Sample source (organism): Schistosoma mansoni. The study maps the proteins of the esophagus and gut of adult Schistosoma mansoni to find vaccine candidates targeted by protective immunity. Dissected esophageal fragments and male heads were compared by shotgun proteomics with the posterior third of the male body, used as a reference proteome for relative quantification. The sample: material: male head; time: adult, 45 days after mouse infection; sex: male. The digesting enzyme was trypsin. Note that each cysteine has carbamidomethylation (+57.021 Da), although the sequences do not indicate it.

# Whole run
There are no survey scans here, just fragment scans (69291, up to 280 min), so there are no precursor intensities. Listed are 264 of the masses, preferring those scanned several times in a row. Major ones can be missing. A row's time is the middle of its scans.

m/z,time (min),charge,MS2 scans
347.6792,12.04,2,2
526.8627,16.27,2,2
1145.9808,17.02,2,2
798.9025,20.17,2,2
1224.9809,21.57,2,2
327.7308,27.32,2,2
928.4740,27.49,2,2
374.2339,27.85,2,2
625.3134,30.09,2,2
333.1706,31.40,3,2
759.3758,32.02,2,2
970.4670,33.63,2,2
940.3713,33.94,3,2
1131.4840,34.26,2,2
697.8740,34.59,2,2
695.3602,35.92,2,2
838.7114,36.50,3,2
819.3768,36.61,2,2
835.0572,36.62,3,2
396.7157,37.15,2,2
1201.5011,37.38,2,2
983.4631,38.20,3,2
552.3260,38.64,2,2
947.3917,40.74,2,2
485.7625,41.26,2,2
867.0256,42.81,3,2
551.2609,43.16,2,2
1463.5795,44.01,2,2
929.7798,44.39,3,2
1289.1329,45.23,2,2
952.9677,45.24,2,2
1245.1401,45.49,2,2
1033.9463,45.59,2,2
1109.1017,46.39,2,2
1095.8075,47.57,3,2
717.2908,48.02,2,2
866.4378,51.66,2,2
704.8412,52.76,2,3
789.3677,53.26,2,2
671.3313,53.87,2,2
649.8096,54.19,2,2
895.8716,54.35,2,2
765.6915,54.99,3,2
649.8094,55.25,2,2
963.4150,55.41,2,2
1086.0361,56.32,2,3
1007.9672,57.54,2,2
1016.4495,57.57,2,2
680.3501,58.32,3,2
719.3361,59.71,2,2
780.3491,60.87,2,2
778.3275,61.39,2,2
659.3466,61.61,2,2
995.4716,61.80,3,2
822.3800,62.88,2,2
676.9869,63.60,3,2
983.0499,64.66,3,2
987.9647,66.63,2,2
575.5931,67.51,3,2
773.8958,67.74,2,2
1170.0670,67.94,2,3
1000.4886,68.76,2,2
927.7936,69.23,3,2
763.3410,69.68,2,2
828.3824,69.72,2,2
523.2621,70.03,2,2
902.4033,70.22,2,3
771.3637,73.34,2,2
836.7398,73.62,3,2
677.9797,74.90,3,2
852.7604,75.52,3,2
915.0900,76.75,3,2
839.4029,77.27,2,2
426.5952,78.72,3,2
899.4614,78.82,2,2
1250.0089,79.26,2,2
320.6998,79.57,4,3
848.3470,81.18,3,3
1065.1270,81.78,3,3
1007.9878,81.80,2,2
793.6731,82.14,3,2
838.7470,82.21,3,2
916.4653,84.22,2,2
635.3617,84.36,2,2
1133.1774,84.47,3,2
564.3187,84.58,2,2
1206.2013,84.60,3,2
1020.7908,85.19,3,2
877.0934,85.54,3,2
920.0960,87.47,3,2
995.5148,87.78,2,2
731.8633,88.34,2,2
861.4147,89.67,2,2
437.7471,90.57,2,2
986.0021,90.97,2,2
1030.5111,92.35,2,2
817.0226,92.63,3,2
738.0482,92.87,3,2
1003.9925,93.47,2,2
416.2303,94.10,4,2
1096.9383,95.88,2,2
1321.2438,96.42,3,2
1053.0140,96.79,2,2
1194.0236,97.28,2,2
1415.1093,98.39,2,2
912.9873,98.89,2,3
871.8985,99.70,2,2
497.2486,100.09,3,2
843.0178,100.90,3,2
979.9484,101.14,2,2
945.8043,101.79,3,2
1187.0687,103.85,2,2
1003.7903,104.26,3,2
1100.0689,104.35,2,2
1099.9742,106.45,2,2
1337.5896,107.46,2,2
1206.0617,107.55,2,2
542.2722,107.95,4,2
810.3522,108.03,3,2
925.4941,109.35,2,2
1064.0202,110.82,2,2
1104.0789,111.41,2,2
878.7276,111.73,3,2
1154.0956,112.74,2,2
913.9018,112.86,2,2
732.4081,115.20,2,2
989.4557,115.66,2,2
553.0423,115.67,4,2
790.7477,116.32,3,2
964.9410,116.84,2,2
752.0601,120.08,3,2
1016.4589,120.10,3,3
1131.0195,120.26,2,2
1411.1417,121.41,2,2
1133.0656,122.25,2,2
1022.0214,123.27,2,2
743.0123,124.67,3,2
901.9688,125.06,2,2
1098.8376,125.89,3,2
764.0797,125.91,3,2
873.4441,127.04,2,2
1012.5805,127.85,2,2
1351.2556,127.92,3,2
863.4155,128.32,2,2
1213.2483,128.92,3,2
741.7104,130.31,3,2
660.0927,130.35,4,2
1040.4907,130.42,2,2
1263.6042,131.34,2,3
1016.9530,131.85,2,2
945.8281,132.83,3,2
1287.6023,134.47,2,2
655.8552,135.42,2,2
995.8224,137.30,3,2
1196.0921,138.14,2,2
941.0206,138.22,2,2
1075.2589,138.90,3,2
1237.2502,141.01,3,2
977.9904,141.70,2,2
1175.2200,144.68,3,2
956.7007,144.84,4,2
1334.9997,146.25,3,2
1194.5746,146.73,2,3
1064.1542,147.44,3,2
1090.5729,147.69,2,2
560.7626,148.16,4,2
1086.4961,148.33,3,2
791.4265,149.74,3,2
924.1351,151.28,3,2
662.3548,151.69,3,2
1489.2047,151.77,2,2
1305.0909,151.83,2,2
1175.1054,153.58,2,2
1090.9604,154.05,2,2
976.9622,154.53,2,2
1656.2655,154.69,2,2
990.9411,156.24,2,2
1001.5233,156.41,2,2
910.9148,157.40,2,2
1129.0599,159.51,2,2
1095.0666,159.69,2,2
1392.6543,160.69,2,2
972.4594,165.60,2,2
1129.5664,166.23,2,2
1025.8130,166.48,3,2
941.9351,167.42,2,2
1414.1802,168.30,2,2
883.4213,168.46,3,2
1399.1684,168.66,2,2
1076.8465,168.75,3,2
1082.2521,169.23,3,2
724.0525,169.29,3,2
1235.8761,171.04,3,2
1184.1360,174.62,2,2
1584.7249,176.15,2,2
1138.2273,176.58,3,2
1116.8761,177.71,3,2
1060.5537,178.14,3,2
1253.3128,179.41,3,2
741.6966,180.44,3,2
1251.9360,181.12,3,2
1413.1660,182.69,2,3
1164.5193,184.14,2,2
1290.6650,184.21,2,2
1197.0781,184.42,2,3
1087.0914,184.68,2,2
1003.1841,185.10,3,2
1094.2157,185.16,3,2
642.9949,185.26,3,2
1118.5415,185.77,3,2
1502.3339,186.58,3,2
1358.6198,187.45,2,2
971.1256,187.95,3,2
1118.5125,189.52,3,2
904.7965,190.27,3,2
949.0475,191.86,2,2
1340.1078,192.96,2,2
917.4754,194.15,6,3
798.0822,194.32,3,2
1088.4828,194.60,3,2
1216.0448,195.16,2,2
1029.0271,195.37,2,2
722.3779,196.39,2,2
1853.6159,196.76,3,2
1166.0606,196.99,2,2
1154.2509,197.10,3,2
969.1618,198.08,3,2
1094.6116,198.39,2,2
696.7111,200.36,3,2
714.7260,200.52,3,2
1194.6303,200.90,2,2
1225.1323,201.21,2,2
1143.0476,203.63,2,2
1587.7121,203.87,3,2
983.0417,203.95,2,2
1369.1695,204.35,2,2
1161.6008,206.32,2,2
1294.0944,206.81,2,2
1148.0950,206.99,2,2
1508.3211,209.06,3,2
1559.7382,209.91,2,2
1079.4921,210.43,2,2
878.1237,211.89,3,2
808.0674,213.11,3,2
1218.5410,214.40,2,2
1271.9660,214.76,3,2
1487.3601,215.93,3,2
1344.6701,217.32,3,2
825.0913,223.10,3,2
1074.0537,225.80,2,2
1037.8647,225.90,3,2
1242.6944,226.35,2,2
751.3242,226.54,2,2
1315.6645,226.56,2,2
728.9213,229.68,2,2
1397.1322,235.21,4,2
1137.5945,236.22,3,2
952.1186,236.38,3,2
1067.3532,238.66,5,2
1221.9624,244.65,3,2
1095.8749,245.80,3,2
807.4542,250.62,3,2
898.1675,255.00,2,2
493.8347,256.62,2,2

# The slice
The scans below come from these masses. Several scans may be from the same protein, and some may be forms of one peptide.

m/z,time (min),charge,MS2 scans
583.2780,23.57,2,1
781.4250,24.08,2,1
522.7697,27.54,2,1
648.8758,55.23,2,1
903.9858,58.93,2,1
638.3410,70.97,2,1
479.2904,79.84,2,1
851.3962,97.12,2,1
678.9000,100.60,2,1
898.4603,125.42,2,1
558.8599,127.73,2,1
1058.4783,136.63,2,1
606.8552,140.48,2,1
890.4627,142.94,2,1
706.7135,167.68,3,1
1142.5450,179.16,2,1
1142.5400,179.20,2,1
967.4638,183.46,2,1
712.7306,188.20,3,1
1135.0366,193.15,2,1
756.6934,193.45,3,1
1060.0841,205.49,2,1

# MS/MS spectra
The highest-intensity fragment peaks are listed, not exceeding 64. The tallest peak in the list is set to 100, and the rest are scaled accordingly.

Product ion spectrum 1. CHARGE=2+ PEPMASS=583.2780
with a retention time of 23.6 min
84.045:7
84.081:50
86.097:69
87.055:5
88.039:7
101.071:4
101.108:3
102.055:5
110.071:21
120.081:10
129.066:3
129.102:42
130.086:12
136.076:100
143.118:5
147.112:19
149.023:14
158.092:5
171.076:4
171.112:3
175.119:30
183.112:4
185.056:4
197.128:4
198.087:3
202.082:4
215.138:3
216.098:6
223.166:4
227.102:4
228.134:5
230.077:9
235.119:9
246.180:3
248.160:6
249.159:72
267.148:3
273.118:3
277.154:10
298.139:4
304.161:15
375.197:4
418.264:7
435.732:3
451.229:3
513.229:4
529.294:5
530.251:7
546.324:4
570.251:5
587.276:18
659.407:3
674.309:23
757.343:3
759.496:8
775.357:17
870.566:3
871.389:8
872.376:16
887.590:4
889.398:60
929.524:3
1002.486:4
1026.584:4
Interpretation: YINTSGPEER (0.99)
Protein: Putative syntaxin binding protein-1,2,3 (A0A3Q0KLU6)
Fragment ions: {"175.12": "y(1)", "304.16": "y(2)", "530.25": "y(4)", "587.28": "y(5)", "674.31": "y(6)", "775.36": "y(7)", "889.40": "y(8)", "1002.49": "y(9)", "277.15": "b(2)", "158.09": "y(1)-NH3", "513.23": "y(4)-NH3", "570.25": "y(5)-NH3", "757.34": "y(7)-H2O", "871.39": "y(8)-H2O", "872.38": "y(8)-NH3", "249.16": "a(2)", "198.09": "int. NT-H2O", "216.10": "int. NT", "227.10": "int. PE", "228.13": "int. IN", "84.05": "Imm-E-H2O", "86.10": "Imm-L/I", "87.06": "Imm-N", "102.06": "Imm-E", "136.08": "Imm-Y"}

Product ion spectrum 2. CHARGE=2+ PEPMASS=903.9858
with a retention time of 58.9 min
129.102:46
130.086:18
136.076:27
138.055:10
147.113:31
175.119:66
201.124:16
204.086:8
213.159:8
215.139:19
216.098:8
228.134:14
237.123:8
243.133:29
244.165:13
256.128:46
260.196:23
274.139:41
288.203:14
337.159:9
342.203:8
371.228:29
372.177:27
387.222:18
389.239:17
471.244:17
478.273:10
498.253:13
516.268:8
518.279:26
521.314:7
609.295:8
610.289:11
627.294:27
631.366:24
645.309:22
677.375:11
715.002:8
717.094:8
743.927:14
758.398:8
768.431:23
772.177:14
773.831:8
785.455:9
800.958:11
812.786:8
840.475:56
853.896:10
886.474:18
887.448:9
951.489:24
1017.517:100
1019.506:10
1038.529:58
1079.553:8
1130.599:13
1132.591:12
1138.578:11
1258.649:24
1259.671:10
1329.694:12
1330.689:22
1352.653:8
Interpretation: LVQHAQIPSSQACIVR (0.90)
Protein: Putative syntaxin binding protein-1,2,3 (A0A3Q0KLU6)
Fragment ions: {"175.12": "y(1)", "1017.52": "y(9)", "1130.60": "y(10)", "1258.65": "y(11)", "1329.69": "y(12)", "213.16": "b(2)", "478.27": "b(4)", "677.38": "b(6)", "758.40": "b(14)-H2O++", "337.16": "int. QHA"}

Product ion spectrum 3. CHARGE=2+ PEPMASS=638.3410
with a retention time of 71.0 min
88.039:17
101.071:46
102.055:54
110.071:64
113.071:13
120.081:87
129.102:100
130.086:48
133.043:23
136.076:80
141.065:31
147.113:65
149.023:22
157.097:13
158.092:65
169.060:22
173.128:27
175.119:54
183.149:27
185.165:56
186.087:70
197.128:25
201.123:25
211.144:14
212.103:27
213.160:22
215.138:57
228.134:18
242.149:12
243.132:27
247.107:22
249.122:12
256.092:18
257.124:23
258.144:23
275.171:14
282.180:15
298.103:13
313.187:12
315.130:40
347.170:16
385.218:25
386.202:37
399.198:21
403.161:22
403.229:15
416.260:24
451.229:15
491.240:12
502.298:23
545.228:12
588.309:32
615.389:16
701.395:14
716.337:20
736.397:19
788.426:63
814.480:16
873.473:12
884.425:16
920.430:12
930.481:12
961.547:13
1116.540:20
Interpretation: NAEFAQLVQQK (0.99)
Protein: Putative syntaxin binding protein-1,2,3 (A0A3Q0KLU6)
Fragment ions: {"147.11": "y(1)", "275.17": "y(2)", "403.23": "y(3)", "502.30": "y(4)", "814.48": "y(7)", "961.55": "y(8)", "186.09": "b(2)", "315.13": "b(3)", "129.10": "y(1)-H2O", "130.09": "y(1)-NH3", "258.14": "y(2)-NH3", "385.22": "y(3)-H2O", "386.20": "y(3)-NH3", "169.06": "b(2)-NH3", "298.10": "b(3)-NH3", "158.09": "a(2)", "313.19": "int. AQL", "347.17": "int. FAQ", "101.07": "Imm-Q", "102.06": "Imm-E", "120.08": "Imm-F"}

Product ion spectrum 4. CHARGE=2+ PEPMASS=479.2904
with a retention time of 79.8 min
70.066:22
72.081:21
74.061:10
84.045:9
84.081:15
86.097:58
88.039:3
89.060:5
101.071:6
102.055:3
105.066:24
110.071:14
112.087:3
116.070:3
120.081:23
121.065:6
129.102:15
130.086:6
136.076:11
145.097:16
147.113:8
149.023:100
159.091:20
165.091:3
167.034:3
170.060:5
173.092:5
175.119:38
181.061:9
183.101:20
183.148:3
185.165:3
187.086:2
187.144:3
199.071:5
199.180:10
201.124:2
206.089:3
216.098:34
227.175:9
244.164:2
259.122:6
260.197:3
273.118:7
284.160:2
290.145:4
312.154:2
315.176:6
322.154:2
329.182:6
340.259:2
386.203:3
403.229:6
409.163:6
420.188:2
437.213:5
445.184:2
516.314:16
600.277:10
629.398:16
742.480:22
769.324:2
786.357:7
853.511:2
Interpretation: SQLILLDR (0.99)
Protein: Putative syntaxin binding protein-1,2,3 (A0A3Q0KLU6)
Fragment ions: {"175.12": "y(1)", "290.15": "y(2)", "403.23": "y(3)", "516.31": "y(4)", "629.40": "y(5)", "742.48": "y(6)", "216.10": "b(2)", "329.18": "b(3)", "273.12": "y(2)-NH3", "386.20": "y(3)-NH3", "853.51": "y(7)-NH3", "199.07": "b(2)-NH3", "312.15": "b(3)-NH3", "340.26": "int. LIL", "84.05": "Imm-Q-NH3", "86.10": "Imm-L/I", "88.04": "Imm-D", "101.07": "Imm-Q", "112.09": "Imm-R-NH3"}

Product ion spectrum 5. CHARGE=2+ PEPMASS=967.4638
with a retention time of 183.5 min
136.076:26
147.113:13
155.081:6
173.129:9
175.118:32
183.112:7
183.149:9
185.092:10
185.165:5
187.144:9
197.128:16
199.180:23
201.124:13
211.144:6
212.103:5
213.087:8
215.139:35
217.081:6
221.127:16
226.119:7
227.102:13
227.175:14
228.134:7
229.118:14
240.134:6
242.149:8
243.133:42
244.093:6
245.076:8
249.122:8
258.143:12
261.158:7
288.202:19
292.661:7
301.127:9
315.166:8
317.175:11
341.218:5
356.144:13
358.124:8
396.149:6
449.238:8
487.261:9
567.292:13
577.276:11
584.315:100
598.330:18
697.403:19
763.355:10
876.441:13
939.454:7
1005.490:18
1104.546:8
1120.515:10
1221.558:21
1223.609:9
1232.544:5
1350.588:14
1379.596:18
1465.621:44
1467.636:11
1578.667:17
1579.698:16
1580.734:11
Interpretation: EIILDETDELWCELR (0.99)
Protein: Putative syntaxin binding protein-1,2,3 (A0A3Q0KLU6)
Fragment ions: {"175.12": "y(1)", "288.20": "y(2)", "577.28": "y(4)", "763.36": "y(5)", "876.44": "y(6)", "1005.49": "y(7)", "1120.52": "y(8)", "1221.56": "y(9)", "1350.59": "y(10)", "1465.62": "y(11)", "243.13": "b(2)", "215.14": "a(2)"}

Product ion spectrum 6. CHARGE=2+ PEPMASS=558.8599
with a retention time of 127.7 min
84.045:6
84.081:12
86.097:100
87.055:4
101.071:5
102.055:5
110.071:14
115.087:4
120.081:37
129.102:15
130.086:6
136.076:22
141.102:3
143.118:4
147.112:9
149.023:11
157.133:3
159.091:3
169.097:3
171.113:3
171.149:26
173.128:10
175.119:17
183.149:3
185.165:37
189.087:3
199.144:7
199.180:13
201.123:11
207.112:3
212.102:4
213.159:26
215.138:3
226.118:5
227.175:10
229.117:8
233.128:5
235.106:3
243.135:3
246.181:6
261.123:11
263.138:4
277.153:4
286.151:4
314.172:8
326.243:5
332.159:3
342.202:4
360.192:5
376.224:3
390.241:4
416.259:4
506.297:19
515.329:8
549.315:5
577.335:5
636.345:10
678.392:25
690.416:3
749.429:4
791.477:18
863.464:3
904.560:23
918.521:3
Interpretation: VILLYVIQR (0.99)
Protein: Putative syntaxin binding protein-1,2,3 (A0A3Q0KLU6)
Fragment ions: {"175.12": "y(1)", "416.26": "y(3)", "515.33": "y(4)", "678.39": "y(5)", "791.48": "y(6)", "904.56": "y(7)", "213.16": "b(2)", "326.24": "b(3)", "286.15": "y(2)-NH3", "185.17": "a(2)", "199.18": "int. IL-CO", "227.18": "int. IL", "263.14": "int. YV", "277.15": "int. LY", "376.22": "int. LYV", "390.24": "int. LLY", "84.05": "Imm-Q-NH3", "86.10": "Imm-L/I", "101.07": "Imm-Q", "136.08": "Imm-Y"}
Probably mixed in: VVDLLAPYVK (2+, m/z 558.84): y(1) 147.11, b(2) 199.14, y(2) 246.18, b(3) 314.17, y(4) 506.30, y(5) 577.34, y(6) 690.42

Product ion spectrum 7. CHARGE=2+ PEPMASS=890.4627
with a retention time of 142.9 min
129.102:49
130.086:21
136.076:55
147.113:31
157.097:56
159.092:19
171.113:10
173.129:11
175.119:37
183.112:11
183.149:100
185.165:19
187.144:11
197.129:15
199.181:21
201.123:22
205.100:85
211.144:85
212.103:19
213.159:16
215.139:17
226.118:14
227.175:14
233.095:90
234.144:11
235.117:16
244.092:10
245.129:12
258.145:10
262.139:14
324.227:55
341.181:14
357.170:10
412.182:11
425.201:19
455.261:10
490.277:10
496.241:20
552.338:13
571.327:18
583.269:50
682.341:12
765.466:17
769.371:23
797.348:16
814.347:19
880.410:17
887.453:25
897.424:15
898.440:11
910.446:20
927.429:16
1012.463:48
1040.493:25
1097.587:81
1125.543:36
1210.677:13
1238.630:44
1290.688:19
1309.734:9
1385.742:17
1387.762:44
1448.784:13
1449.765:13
Interpretation: TMVPILIDQSVSAYDK (0.99)
Protein: Putative syntaxin binding protein-1,2,3 (A0A3Q0KLU6)
Fragment ions: {"147.11": "y(1)", "262.14": "y(2)", "425.20": "y(3)", "496.24": "y(4)", "583.27": "y(5)", "682.34": "y(6)", "769.37": "y(7)", "897.42": "y(8)", "1012.46": "y(9)", "1125.54": "y(10)", "1238.63": "y(11)", "1448.78": "y(13)", "233.10": "b(2)", "129.10": "y(1)-H2O", "130.09": "y(1)-NH3", "880.41": "y(8)-NH3", "205.10": "a(2)", "258.15": "int. VSA", "324.23": "int. PIL", "552.34": "int. PILID", "136.08": "Imm-Y"}

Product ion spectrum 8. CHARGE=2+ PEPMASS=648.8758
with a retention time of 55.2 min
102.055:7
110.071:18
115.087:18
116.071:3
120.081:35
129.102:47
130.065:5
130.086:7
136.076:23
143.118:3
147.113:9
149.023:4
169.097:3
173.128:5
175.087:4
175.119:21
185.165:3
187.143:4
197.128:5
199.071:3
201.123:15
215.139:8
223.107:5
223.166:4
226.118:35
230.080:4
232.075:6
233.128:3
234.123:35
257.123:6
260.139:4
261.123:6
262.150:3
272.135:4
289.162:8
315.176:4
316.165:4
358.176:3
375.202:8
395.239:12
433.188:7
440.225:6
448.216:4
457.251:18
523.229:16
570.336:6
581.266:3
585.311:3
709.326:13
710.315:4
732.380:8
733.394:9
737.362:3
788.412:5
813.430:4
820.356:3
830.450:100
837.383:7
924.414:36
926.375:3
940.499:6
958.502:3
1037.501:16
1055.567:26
Interpretation: KLPQPYLPANR (0.99)
Protein: Putative syntaxin binding protein-1,2,3 (A0A3Q0KLU6)
Fragment ions: {"175.12": "y(1)", "289.16": "y(2)", "457.25": "y(4)", "570.34": "y(5)", "733.39": "y(6)", "830.45": "y(7)", "958.50": "y(8)", "1055.57": "y(9)", "272.14": "y(2)-NH3", "440.23": "y(4)-NH3", "813.43": "y(7)-NH3", "136.08": "Imm-Y"}
Probably mixed in: NFISQGAYENR (2+, m/z 649.81): b(3) 375.20, y(4) 581.27, y(6) 709.33, y(7) 837.38, y(8) 924.41, y(9) 1037.50

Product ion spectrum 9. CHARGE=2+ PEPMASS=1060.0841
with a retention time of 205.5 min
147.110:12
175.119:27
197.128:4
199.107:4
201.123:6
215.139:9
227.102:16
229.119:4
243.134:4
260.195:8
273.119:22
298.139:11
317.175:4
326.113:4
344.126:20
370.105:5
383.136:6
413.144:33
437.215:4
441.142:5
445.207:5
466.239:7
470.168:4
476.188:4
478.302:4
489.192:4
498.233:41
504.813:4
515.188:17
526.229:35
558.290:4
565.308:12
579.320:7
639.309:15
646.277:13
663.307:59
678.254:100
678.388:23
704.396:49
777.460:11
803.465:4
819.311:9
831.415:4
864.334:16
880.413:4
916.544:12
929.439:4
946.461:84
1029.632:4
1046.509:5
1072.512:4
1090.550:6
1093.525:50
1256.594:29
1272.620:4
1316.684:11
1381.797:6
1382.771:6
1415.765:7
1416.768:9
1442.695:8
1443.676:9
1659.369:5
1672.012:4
Interpretation: [Gln->pyro-Glu]-QWDIIVGGTHILVPEAFLK (0.99)
Protein: Putative syntaxin binding protein-1,2,3 (A0A3Q0KLU6)
Fragment ions: {"147.11": "y(1)", "260.20": "y(2)", "478.30": "y(4)", "704.40": "y(6)", "803.47": "y(7)", "916.54": "y(8)", "1029.63": "y(9)", "1381.80": "y(13)", "413.14": "b(3)", "526.23": "b(4)", "639.31": "b(5)", "1316.68": "b(12)", "1415.77": "b(13)", "1072.51": "b(10)-H2O", "498.23": "a(4)", "298.14": "int. PEA", "445.21": "int. PEAF", "558.29": "int. PEAFL", "1416.77": "b(13) iso1"}

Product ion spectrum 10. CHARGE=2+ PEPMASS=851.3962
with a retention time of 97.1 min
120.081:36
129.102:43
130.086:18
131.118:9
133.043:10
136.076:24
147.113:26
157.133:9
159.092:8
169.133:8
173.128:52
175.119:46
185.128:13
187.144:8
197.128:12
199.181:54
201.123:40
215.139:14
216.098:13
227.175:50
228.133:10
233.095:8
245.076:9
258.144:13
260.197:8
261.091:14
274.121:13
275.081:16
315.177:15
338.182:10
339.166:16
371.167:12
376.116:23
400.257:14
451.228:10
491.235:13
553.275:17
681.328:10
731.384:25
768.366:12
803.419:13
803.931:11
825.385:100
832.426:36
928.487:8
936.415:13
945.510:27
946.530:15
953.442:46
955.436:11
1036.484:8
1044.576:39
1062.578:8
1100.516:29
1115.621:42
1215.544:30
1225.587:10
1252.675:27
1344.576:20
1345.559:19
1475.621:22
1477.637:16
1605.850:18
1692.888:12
Interpretation: LLMEDFQGSQSQYR (0.99)
Protein: Putative syntaxin binding protein-1,2,3 (A0A3Q0KLU6)
Fragment ions: {"175.12": "y(1)", "338.18": "y(2)", "553.28": "y(4)", "681.33": "y(5)", "768.37": "y(6)", "825.39": "y(7)", "953.44": "y(8)", "1100.52": "y(9)", "1215.54": "y(10)", "1344.58": "y(11)", "1475.62": "y(12)", "227.18": "b(2)", "936.42": "y(8)-NH3", "199.18": "a(2)", "376.12": "int. MED", "120.08": "Imm-F", "136.08": "Imm-Y"}

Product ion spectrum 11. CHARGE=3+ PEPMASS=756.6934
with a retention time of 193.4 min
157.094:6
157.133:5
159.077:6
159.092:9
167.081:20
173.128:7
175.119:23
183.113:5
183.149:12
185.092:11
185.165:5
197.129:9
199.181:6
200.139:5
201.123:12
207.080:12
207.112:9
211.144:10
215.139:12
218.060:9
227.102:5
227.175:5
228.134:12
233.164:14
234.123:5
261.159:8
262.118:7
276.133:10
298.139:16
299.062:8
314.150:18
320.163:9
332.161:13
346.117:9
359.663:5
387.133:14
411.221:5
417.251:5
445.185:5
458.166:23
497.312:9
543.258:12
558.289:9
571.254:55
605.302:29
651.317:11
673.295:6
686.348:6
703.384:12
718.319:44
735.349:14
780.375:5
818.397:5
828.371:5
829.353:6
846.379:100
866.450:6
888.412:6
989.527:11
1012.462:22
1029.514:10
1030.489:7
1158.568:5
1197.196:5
Interpretation: VFSLDSPMSFQYYFNPVAR (0.60); or other (0.40)
Protein: Putative syntaxin binding protein-1,2,3 (A0A3Q0KLU6), if the peptide is right
Fragment ions: {"175.12": "y(1)", "703.38": "y(6)", "866.45": "y(7)", "1029.51": "y(8)"}

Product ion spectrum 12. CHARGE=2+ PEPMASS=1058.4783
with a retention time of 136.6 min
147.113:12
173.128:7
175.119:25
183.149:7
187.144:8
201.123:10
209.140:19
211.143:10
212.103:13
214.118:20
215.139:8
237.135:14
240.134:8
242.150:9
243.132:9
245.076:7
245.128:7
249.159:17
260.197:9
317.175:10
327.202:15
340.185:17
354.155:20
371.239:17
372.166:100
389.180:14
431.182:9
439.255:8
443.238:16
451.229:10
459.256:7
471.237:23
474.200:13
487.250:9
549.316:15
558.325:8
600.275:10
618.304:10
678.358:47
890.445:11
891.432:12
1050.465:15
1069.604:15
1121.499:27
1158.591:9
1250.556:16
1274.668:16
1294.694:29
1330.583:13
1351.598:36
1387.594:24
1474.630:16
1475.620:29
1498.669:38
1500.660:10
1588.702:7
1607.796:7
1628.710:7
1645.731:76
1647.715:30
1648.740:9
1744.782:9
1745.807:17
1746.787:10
Interpretation: YAHVFFTEACPDELFNR (0.99)
Protein: Putative syntaxin binding protein-1,2,3 (A0A3Q0KLU6)
Fragment ions: {"175.12": "y(1)", "549.32": "y(4)", "678.36": "y(5)", "890.45": "y(7)", "1050.47": "y(8)", "1121.50": "y(9)", "1250.56": "y(10)", "1351.60": "y(11)", "1498.67": "y(12)", "1645.73": "y(13)", "1744.78": "y(14)", "372.17": "b(3)", "471.24": "b(4)", "618.30": "b(5)", "1628.71": "y(13)-NH3", "354.16": "b(3)-H2O", "443.24": "a(4)", "209.14": "int. HV-CO", "215.14": "int. EL-CO", "237.14": "int. HV", "243.13": "int. EL", "245.08": "int. DE"}

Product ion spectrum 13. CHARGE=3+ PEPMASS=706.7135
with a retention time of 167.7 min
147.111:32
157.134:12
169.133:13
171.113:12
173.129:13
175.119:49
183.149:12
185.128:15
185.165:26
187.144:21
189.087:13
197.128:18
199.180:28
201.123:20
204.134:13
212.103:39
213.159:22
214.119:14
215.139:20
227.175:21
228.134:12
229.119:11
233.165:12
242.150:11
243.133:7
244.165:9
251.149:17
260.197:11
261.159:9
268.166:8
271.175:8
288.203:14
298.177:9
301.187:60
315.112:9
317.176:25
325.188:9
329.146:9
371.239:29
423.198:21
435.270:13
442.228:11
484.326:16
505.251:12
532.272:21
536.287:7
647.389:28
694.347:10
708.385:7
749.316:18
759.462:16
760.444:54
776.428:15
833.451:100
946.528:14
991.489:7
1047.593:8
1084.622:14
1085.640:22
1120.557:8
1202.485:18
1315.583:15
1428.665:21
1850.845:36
Interpretation: IAEQIATLCATLGEYPVIR (0.99)
Protein: Putative syntaxin binding protein-1,2,3 (A0A3Q0KLU6)
Fragment ions: {"175.12": "y(1)", "288.20": "y(2)", "484.33": "y(4)", "647.39": "y(5)", "776.43": "y(6)", "833.45": "y(7)", "946.53": "y(8)", "1047.59": "y(9)", "185.13": "b(2)", "442.23": "b(4)", "271.18": "y(2)-NH3", "157.13": "a(2)", "329.15": "int. AEQ"}

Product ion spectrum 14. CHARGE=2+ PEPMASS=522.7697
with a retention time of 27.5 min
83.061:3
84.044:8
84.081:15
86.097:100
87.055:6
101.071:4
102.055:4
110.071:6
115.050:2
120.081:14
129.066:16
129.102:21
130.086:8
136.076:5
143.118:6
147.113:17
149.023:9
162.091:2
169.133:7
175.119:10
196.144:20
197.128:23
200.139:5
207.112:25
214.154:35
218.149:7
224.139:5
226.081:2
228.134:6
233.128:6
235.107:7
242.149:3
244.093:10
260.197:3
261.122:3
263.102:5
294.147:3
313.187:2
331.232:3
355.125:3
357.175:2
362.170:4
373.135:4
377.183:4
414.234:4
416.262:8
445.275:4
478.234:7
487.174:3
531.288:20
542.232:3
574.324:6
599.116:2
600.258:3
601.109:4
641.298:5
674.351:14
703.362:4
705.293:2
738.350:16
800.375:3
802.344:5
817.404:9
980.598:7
Interpretation: GGINEENLAK (0.99)
Protein: Putative syntaxin binding protein-1,2,3 (A0A3Q0KLU6)
Fragment ions: {"147.11": "y(1)", "218.15": "y(2)", "331.23": "y(3)", "445.28": "y(4)", "574.32": "y(5)", "703.36": "y(6)", "817.40": "y(7)", "115.05": "b(2)", "228.13": "b(3)", "600.26": "b(6)", "129.10": "y(1)-H2O", "130.09": "y(1)-NH3", "800.38": "y(7)-NH3", "87.06": "a(2)", "200.14": "a(3)", "355.13": "int. NEE-H2O", "357.18": "int. INE", "373.14": "int. NEE", "487.17": "int. NEEN", "84.04": "Imm-E-H2O", "84.08": "Imm-K-NH3", "86.10": "Imm-L/I", "102.06": "Imm-E"}

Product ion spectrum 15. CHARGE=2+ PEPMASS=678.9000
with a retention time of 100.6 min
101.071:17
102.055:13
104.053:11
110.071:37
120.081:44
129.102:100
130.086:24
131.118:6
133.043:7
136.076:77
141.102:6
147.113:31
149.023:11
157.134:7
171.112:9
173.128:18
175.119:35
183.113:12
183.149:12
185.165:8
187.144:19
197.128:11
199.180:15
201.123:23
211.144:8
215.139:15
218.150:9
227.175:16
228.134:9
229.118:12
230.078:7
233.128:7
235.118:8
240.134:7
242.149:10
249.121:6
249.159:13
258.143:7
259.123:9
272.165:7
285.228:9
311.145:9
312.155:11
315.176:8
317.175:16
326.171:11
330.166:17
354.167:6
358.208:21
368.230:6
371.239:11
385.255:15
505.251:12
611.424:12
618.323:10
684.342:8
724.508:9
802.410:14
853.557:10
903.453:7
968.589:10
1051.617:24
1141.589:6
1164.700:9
Interpretation: KLM[Oxidation]DEIIIPLR (0.90)
Protein: Putative syntaxin binding protein-1,2,3 (A0A3Q0KLU6)
Fragment ions: {"175.12": "y(1)", "385.26": "y(3)", "611.42": "y(5)", "724.51": "y(6)", "853.56": "y(7)", "968.59": "y(8)", "368.23": "y(3)-NH3", "1051.62": "y(9)-CH4SO", "1164.70": "y(10)-CH4SO", "102.06": "Imm-E", "104.05": "Imm-M"}
Probably mixed in: LTDILPSPYPNK (2+, m/z 679.38): y(1) 147.11, b(2) 215.14, b(3) 330.17, y(3) 358.21, y(5) 618.32, y(7) 802.41

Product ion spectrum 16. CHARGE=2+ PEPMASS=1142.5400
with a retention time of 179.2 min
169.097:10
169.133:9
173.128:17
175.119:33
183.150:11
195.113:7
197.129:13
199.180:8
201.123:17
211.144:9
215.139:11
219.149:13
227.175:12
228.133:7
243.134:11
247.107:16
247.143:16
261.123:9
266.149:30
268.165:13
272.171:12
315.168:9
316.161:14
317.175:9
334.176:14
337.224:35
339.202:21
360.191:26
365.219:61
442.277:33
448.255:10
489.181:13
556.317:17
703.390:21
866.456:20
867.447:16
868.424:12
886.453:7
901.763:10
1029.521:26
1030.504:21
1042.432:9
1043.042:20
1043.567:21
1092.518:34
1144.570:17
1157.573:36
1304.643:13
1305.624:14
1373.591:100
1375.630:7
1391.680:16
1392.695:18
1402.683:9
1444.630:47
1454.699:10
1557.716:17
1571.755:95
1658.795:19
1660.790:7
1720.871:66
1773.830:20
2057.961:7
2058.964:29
Interpretation: VFSLDSPM[Oxidation]SFQYYFNPVAR (0.99)
Protein: Putative syntaxin binding protein-1,2,3 (A0A3Q0KLU6)
Fragment ions: {"175.12": "y(1)", "442.28": "y(4)", "556.32": "y(5)", "703.39": "y(6)", "866.46": "y(7)", "1029.52": "y(8)", "1157.57": "y(9)", "1304.64": "y(10)", "1391.68": "y(11)", "247.14": "b(2)", "334.18": "b(3)", "1658.80": "y(14)-CH4SO", "1773.83": "y(15)-CH4SO", "316.16": "b(3)-H2O", "219.15": "a(2)", "268.17": "int. PVA", "1392.70": "y(11) iso1"}

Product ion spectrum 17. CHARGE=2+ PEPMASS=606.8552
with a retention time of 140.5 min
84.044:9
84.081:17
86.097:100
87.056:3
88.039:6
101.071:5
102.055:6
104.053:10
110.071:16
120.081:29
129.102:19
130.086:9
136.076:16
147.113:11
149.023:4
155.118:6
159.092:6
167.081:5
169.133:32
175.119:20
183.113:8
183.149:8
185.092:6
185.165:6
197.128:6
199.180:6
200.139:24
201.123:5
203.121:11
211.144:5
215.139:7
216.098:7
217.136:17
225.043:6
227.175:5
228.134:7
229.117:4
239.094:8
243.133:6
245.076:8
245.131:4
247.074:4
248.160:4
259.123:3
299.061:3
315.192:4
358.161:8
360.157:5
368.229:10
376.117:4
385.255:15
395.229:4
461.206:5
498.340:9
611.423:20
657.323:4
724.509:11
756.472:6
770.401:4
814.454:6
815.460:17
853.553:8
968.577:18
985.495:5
Against scan 15, the neutral mass is about 144.09 Da lighter. Shared peaks include scan 15's y(1), y(3), y(5), y(6), y(7) and y(8).
Interpretation: LMDEIIIPLR (0.99)
Protein: Putative syntaxin binding protein-1,2,3 (A0A3Q0KLU6)
Fragment ions: {"175.12": "y(1)", "385.26": "y(3)", "498.34": "y(4)", "611.42": "y(5)", "724.51": "y(6)", "853.55": "y(7)", "968.58": "y(8)", "245.13": "b(2)", "360.16": "b(3)", "368.23": "y(3)-NH3", "217.14": "a(2)", "358.16": "int. DEI", "376.12": "int. MDE", "84.04": "Imm-E-H2O", "86.10": "Imm-L/I", "88.04": "Imm-D", "102.06": "Imm-E", "104.05": "Imm-M"}

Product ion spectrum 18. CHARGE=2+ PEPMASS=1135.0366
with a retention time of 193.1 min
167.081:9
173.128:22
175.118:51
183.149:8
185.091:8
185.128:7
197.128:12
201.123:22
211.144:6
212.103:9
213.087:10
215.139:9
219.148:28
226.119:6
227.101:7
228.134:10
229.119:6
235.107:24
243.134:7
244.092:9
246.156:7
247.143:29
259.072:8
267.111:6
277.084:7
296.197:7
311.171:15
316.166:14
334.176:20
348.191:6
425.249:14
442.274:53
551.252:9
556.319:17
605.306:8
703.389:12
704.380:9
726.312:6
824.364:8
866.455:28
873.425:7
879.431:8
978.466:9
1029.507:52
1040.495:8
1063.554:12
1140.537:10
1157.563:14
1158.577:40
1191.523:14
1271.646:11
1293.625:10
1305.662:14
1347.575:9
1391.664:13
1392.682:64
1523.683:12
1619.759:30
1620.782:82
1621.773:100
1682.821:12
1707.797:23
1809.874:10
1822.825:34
Interpretation: VFSLDSPMSFQYYFNPVAR via the M+1 peak (0.25); or other (0.75)
Protein: Putative syntaxin binding protein-1,2,3 (A0A3Q0KLU6), if the peptide is right
Fragment ions: {"175.12": "y(1)", "246.16": "y(2)", "442.27": "y(4)", "556.32": "y(5)", "703.39": "y(6)", "866.46": "y(7)", "1029.51": "y(8)", "1157.56": "y(9)", "1391.66": "y(11)", "1619.76": "y(13)", "247.14": "b(2)", "334.18": "b(3)", "425.25": "y(4)-NH3", "1140.54": "y(9)-NH3", "316.17": "b(3)-H2O", "219.15": "a(2)", "311.17": "int. NPV", "348.19": "int. FSL"}

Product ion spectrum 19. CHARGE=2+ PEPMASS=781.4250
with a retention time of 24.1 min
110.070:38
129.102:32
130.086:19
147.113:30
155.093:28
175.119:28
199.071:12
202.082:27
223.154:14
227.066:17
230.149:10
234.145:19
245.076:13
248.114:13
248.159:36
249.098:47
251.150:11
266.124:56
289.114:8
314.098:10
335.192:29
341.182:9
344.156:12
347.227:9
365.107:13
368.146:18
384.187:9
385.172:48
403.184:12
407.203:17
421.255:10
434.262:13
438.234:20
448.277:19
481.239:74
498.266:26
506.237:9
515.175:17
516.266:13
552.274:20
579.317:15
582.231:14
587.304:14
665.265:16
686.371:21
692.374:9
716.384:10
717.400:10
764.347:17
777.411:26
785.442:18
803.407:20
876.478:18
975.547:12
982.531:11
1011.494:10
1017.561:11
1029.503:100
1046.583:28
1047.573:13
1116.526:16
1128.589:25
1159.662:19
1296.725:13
Interpretation: HQHIAVVSQQVTSK (0.99)
Protein: Putative syntaxin binding protein-1,2,3 (A0A3Q0KLU6)
Fragment ions: {"147.11": "y(1)", "234.15": "y(2)", "335.19": "y(3)", "434.26": "y(4)", "777.41": "y(7)", "876.48": "y(8)", "975.55": "y(9)", "1046.58": "y(10)", "1159.66": "y(11)", "1296.73": "y(12)", "266.12": "b(2)", "403.18": "b(3)", "516.27": "b(4)", "587.30": "b(5)", "686.37": "b(6)", "785.44": "b(7)", "1128.59": "b(10)", "129.10": "y(1)-H2O", "130.09": "y(1)-NH3", "248.11": "b(2)-H2O", "249.10": "b(2)-NH3", "385.17": "b(3)-H2O", "223.15": "int. HI-CO", "251.15": "int. HI", "344.16": "int. SQQ", "421.26": "int. HIAV", "110.07": "Imm-H"}

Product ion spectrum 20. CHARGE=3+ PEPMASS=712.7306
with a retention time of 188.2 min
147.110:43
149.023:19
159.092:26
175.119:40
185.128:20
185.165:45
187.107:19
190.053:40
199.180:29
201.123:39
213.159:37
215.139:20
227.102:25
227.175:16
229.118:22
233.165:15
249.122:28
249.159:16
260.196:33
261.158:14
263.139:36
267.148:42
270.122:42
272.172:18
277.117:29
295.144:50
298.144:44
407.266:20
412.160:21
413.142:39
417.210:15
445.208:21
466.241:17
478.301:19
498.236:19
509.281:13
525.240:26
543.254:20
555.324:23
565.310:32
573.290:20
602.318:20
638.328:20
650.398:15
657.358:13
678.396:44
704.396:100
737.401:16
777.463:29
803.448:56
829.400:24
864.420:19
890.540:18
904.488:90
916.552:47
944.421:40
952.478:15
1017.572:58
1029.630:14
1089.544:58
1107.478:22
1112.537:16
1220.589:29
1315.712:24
Relative to scan 9, this peptide measures about 17.02 Da heavier. Recurring here: that scan's y(1), y(2), y(4), y(6), y(8) and y(9). Moved by the same mass: scan 9's b(4) to 543.25.
Interpretation: QWDIIVGGTHILVPEAFLK (0.90)
Protein: Putative syntaxin binding protein-1,2,3 (A0A3Q0KLU6)
Fragment ions: {"147.11": "y(1)", "260.20": "y(2)", "407.27": "y(3)", "478.30": "y(4)", "704.40": "y(6)", "916.55": "y(8)", "1029.63": "y(9)", "543.25": "b(4)", "412.16": "b(3)-H2O", "413.14": "b(3)-NH3", "525.24": "b(4)-H2O", "638.33": "b(5)-H2O", "737.40": "b(6)-H2O", "952.48": "b(9)-H2O", "1089.54": "b(10)-H2O", "1315.71": "b(12)-H2O", "445.21": "int. PEAF", "159.09": "Imm-W"}

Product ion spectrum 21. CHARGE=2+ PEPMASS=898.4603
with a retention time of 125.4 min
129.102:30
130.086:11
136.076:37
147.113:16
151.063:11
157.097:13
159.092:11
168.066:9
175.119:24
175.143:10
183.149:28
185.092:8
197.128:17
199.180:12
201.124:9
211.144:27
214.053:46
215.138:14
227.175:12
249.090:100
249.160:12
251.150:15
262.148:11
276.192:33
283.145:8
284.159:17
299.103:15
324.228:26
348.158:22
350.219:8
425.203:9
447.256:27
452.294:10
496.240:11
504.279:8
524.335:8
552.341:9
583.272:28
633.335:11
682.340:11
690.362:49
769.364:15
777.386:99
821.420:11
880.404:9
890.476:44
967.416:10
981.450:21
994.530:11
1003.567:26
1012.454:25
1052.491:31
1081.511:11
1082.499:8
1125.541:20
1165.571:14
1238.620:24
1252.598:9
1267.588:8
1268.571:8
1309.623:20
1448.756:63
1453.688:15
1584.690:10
Against scan 7, the neutral mass is about 16.00 Da heavier. Shared peaks include scan 7's y(3), y(4), y(5), y(6), y(9), y(10), y(11) and y(13). Shifted by that mass: that scan's b(2) to 249.09.
Interpretation: TM[Oxidation]VPILIDQSVSAYDK (0.99)
Protein: Putative syntaxin binding protein-1,2,3 (A0A3Q0KLU6)
Fragment ions: {"147.11": "y(1)", "425.20": "y(3)", "496.24": "y(4)", "583.27": "y(5)", "682.34": "y(6)", "1012.45": "y(9)", "1125.54": "y(10)", "1238.62": "y(11)", "1448.76": "y(13)", "249.09": "b(2)", "348.16": "b(3)", "129.10": "y(1)-H2O", "130.09": "y(1)-NH3", "880.40": "y(8)-NH3", "185.09": "b(2)-CH4SO", "284.16": "b(3)-CH4SO", "324.23": "int. PIL", "552.34": "int. PILID", "136.08": "Imm-Y"}

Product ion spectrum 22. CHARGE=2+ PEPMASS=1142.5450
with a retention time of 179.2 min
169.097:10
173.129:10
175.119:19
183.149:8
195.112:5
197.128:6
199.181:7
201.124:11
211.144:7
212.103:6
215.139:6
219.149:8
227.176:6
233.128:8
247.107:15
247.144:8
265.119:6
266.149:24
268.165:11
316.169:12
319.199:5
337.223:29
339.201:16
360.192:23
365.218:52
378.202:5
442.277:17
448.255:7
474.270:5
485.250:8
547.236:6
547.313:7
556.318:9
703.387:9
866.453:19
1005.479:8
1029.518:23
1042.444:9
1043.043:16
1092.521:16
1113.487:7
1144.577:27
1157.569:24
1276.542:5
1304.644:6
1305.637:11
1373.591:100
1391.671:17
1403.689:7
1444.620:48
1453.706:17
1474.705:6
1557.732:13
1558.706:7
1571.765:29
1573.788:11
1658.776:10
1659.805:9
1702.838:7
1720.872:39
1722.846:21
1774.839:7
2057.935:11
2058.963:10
The same precursor as scan 16 and at about the same time. The peaks in common include that scan's y(4), y(5), y(6), y(7), y(8), y(9), y(10) and y(11).
Interpretation: VFSLDSPM[Oxidation]SFQYYFNPVAR (0.99)
Protein: Putative syntaxin binding protein-1,2,3 (A0A3Q0KLU6)
Fragment ions: {"175.12": "y(1)", "442.28": "y(4)", "556.32": "y(5)", "703.39": "y(6)", "866.45": "y(7)", "1029.52": "y(8)", "1157.57": "y(9)", "1304.64": "y(10)", "1391.67": "y(11)", "247.14": "b(2)", "1474.71": "y(12)-CH4SO", "1571.77": "y(13)-CH4SO", "316.17": "b(3)-H2O", "219.15": "a(2)"}

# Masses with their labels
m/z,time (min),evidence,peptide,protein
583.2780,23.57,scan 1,YINTSGPEER,"Putative syntaxin binding protein-1,2,3 (A0A3Q0KLU6)"
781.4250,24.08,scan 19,HQHIAVVSQQVTSK,"Putative syntaxin binding protein-1,2,3 (A0A3Q0KLU6)"
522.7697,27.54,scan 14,GGINEENLAK,"Putative syntaxin binding protein-1,2,3 (A0A3Q0KLU6)"
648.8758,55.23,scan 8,KLPQPYLPANR,"Putative syntaxin binding protein-1,2,3 (A0A3Q0KLU6)"
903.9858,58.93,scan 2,LVQHAQIPSSQACIVR,"Putative syntaxin binding protein-1,2,3 (A0A3Q0KLU6)"
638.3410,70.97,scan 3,NAEFAQLVQQK,"Putative syntaxin binding protein-1,2,3 (A0A3Q0KLU6)"
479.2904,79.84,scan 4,SQLILLDR,"Putative syntaxin binding protein-1,2,3 (A0A3Q0KLU6)"
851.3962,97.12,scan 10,LLMEDFQGSQSQYR,"Putative syntaxin binding protein-1,2,3 (A0A3Q0KLU6)"
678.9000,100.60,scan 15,KLM[Oxidation]DEIIIPLR,"Putative syntaxin binding protein-1,2,3 (A0A3Q0KLU6)"
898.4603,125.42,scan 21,TM[Oxidation]VPILIDQSVSAYDK,"Putative syntaxin binding protein-1,2,3 (A0A3Q0KLU6)"
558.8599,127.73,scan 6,VILLYVIQR,"Putative syntaxin binding protein-1,2,3 (A0A3Q0KLU6)"
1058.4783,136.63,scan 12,YAHVFFTEACPDELFNR,"Putative syntaxin binding protein-1,2,3 (A0A3Q0KLU6)"
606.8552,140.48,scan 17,LMDEIIIPLR,"Putative syntaxin binding protein-1,2,3 (A0A3Q0KLU6)"
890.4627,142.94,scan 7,TMVPILIDQSVSAYDK,"Putative syntaxin binding protein-1,2,3 (A0A3Q0KLU6)"
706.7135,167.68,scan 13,IAEQIATLCATLGEYPVIR,"Putative syntaxin binding protein-1,2,3 (A0A3Q0KLU6)"
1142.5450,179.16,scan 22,VFSLDSPM[Oxidation]SFQYYFNPVAR,"Putative syntaxin binding protein-1,2,3 (A0A3Q0KLU6)"
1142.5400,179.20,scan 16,VFSLDSPM[Oxidation]SFQYYFNPVAR,"Putative syntaxin binding protein-1,2,3 (A0A3Q0KLU6)"
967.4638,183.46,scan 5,EIILDETDELWCELR,"Putative syntaxin binding protein-1,2,3 (A0A3Q0KLU6)"
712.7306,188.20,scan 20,QWDIIVGGTHILVPEAFLK,"Putative syntaxin binding protein-1,2,3 (A0A3Q0KLU6)"
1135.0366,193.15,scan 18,VFSLDSPMSFQYYFNPVAR via the M+1 peak (only a guess),"Putative syntaxin binding protein-1,2,3 (A0A3Q0KLU6), if the peptide is right"
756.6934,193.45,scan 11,VFSLDSPMSFQYYFNPVAR (uncertain),"Putative syntaxin binding protein-1,2,3 (A0A3Q0KLU6), if the peptide is right"
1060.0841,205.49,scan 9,[Gln->pyro-Glu]-QWDIIVGGTHILVPEAFLK,"Putative syntaxin binding protein-1,2,3 (A0A3Q0KLU6)"

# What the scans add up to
- Scans 1, 2, 3, 4, 5, 6, 7, 8, 9, 10, 12, 13, 14, 15, 16, 17, 19, 20, 21 and 22: 17 peptides of Putative syntaxin binding protein-1,2,3 (A0A3Q0KLU6). These scans cover residues 10-20, 82-112, 139-157, 168-186, 194-204, 224-231, 262-271, 274-302, 386-401, 404-438, 460-470 and 573-591 of its 622 residues. Scans 11 and 18 may belong here too.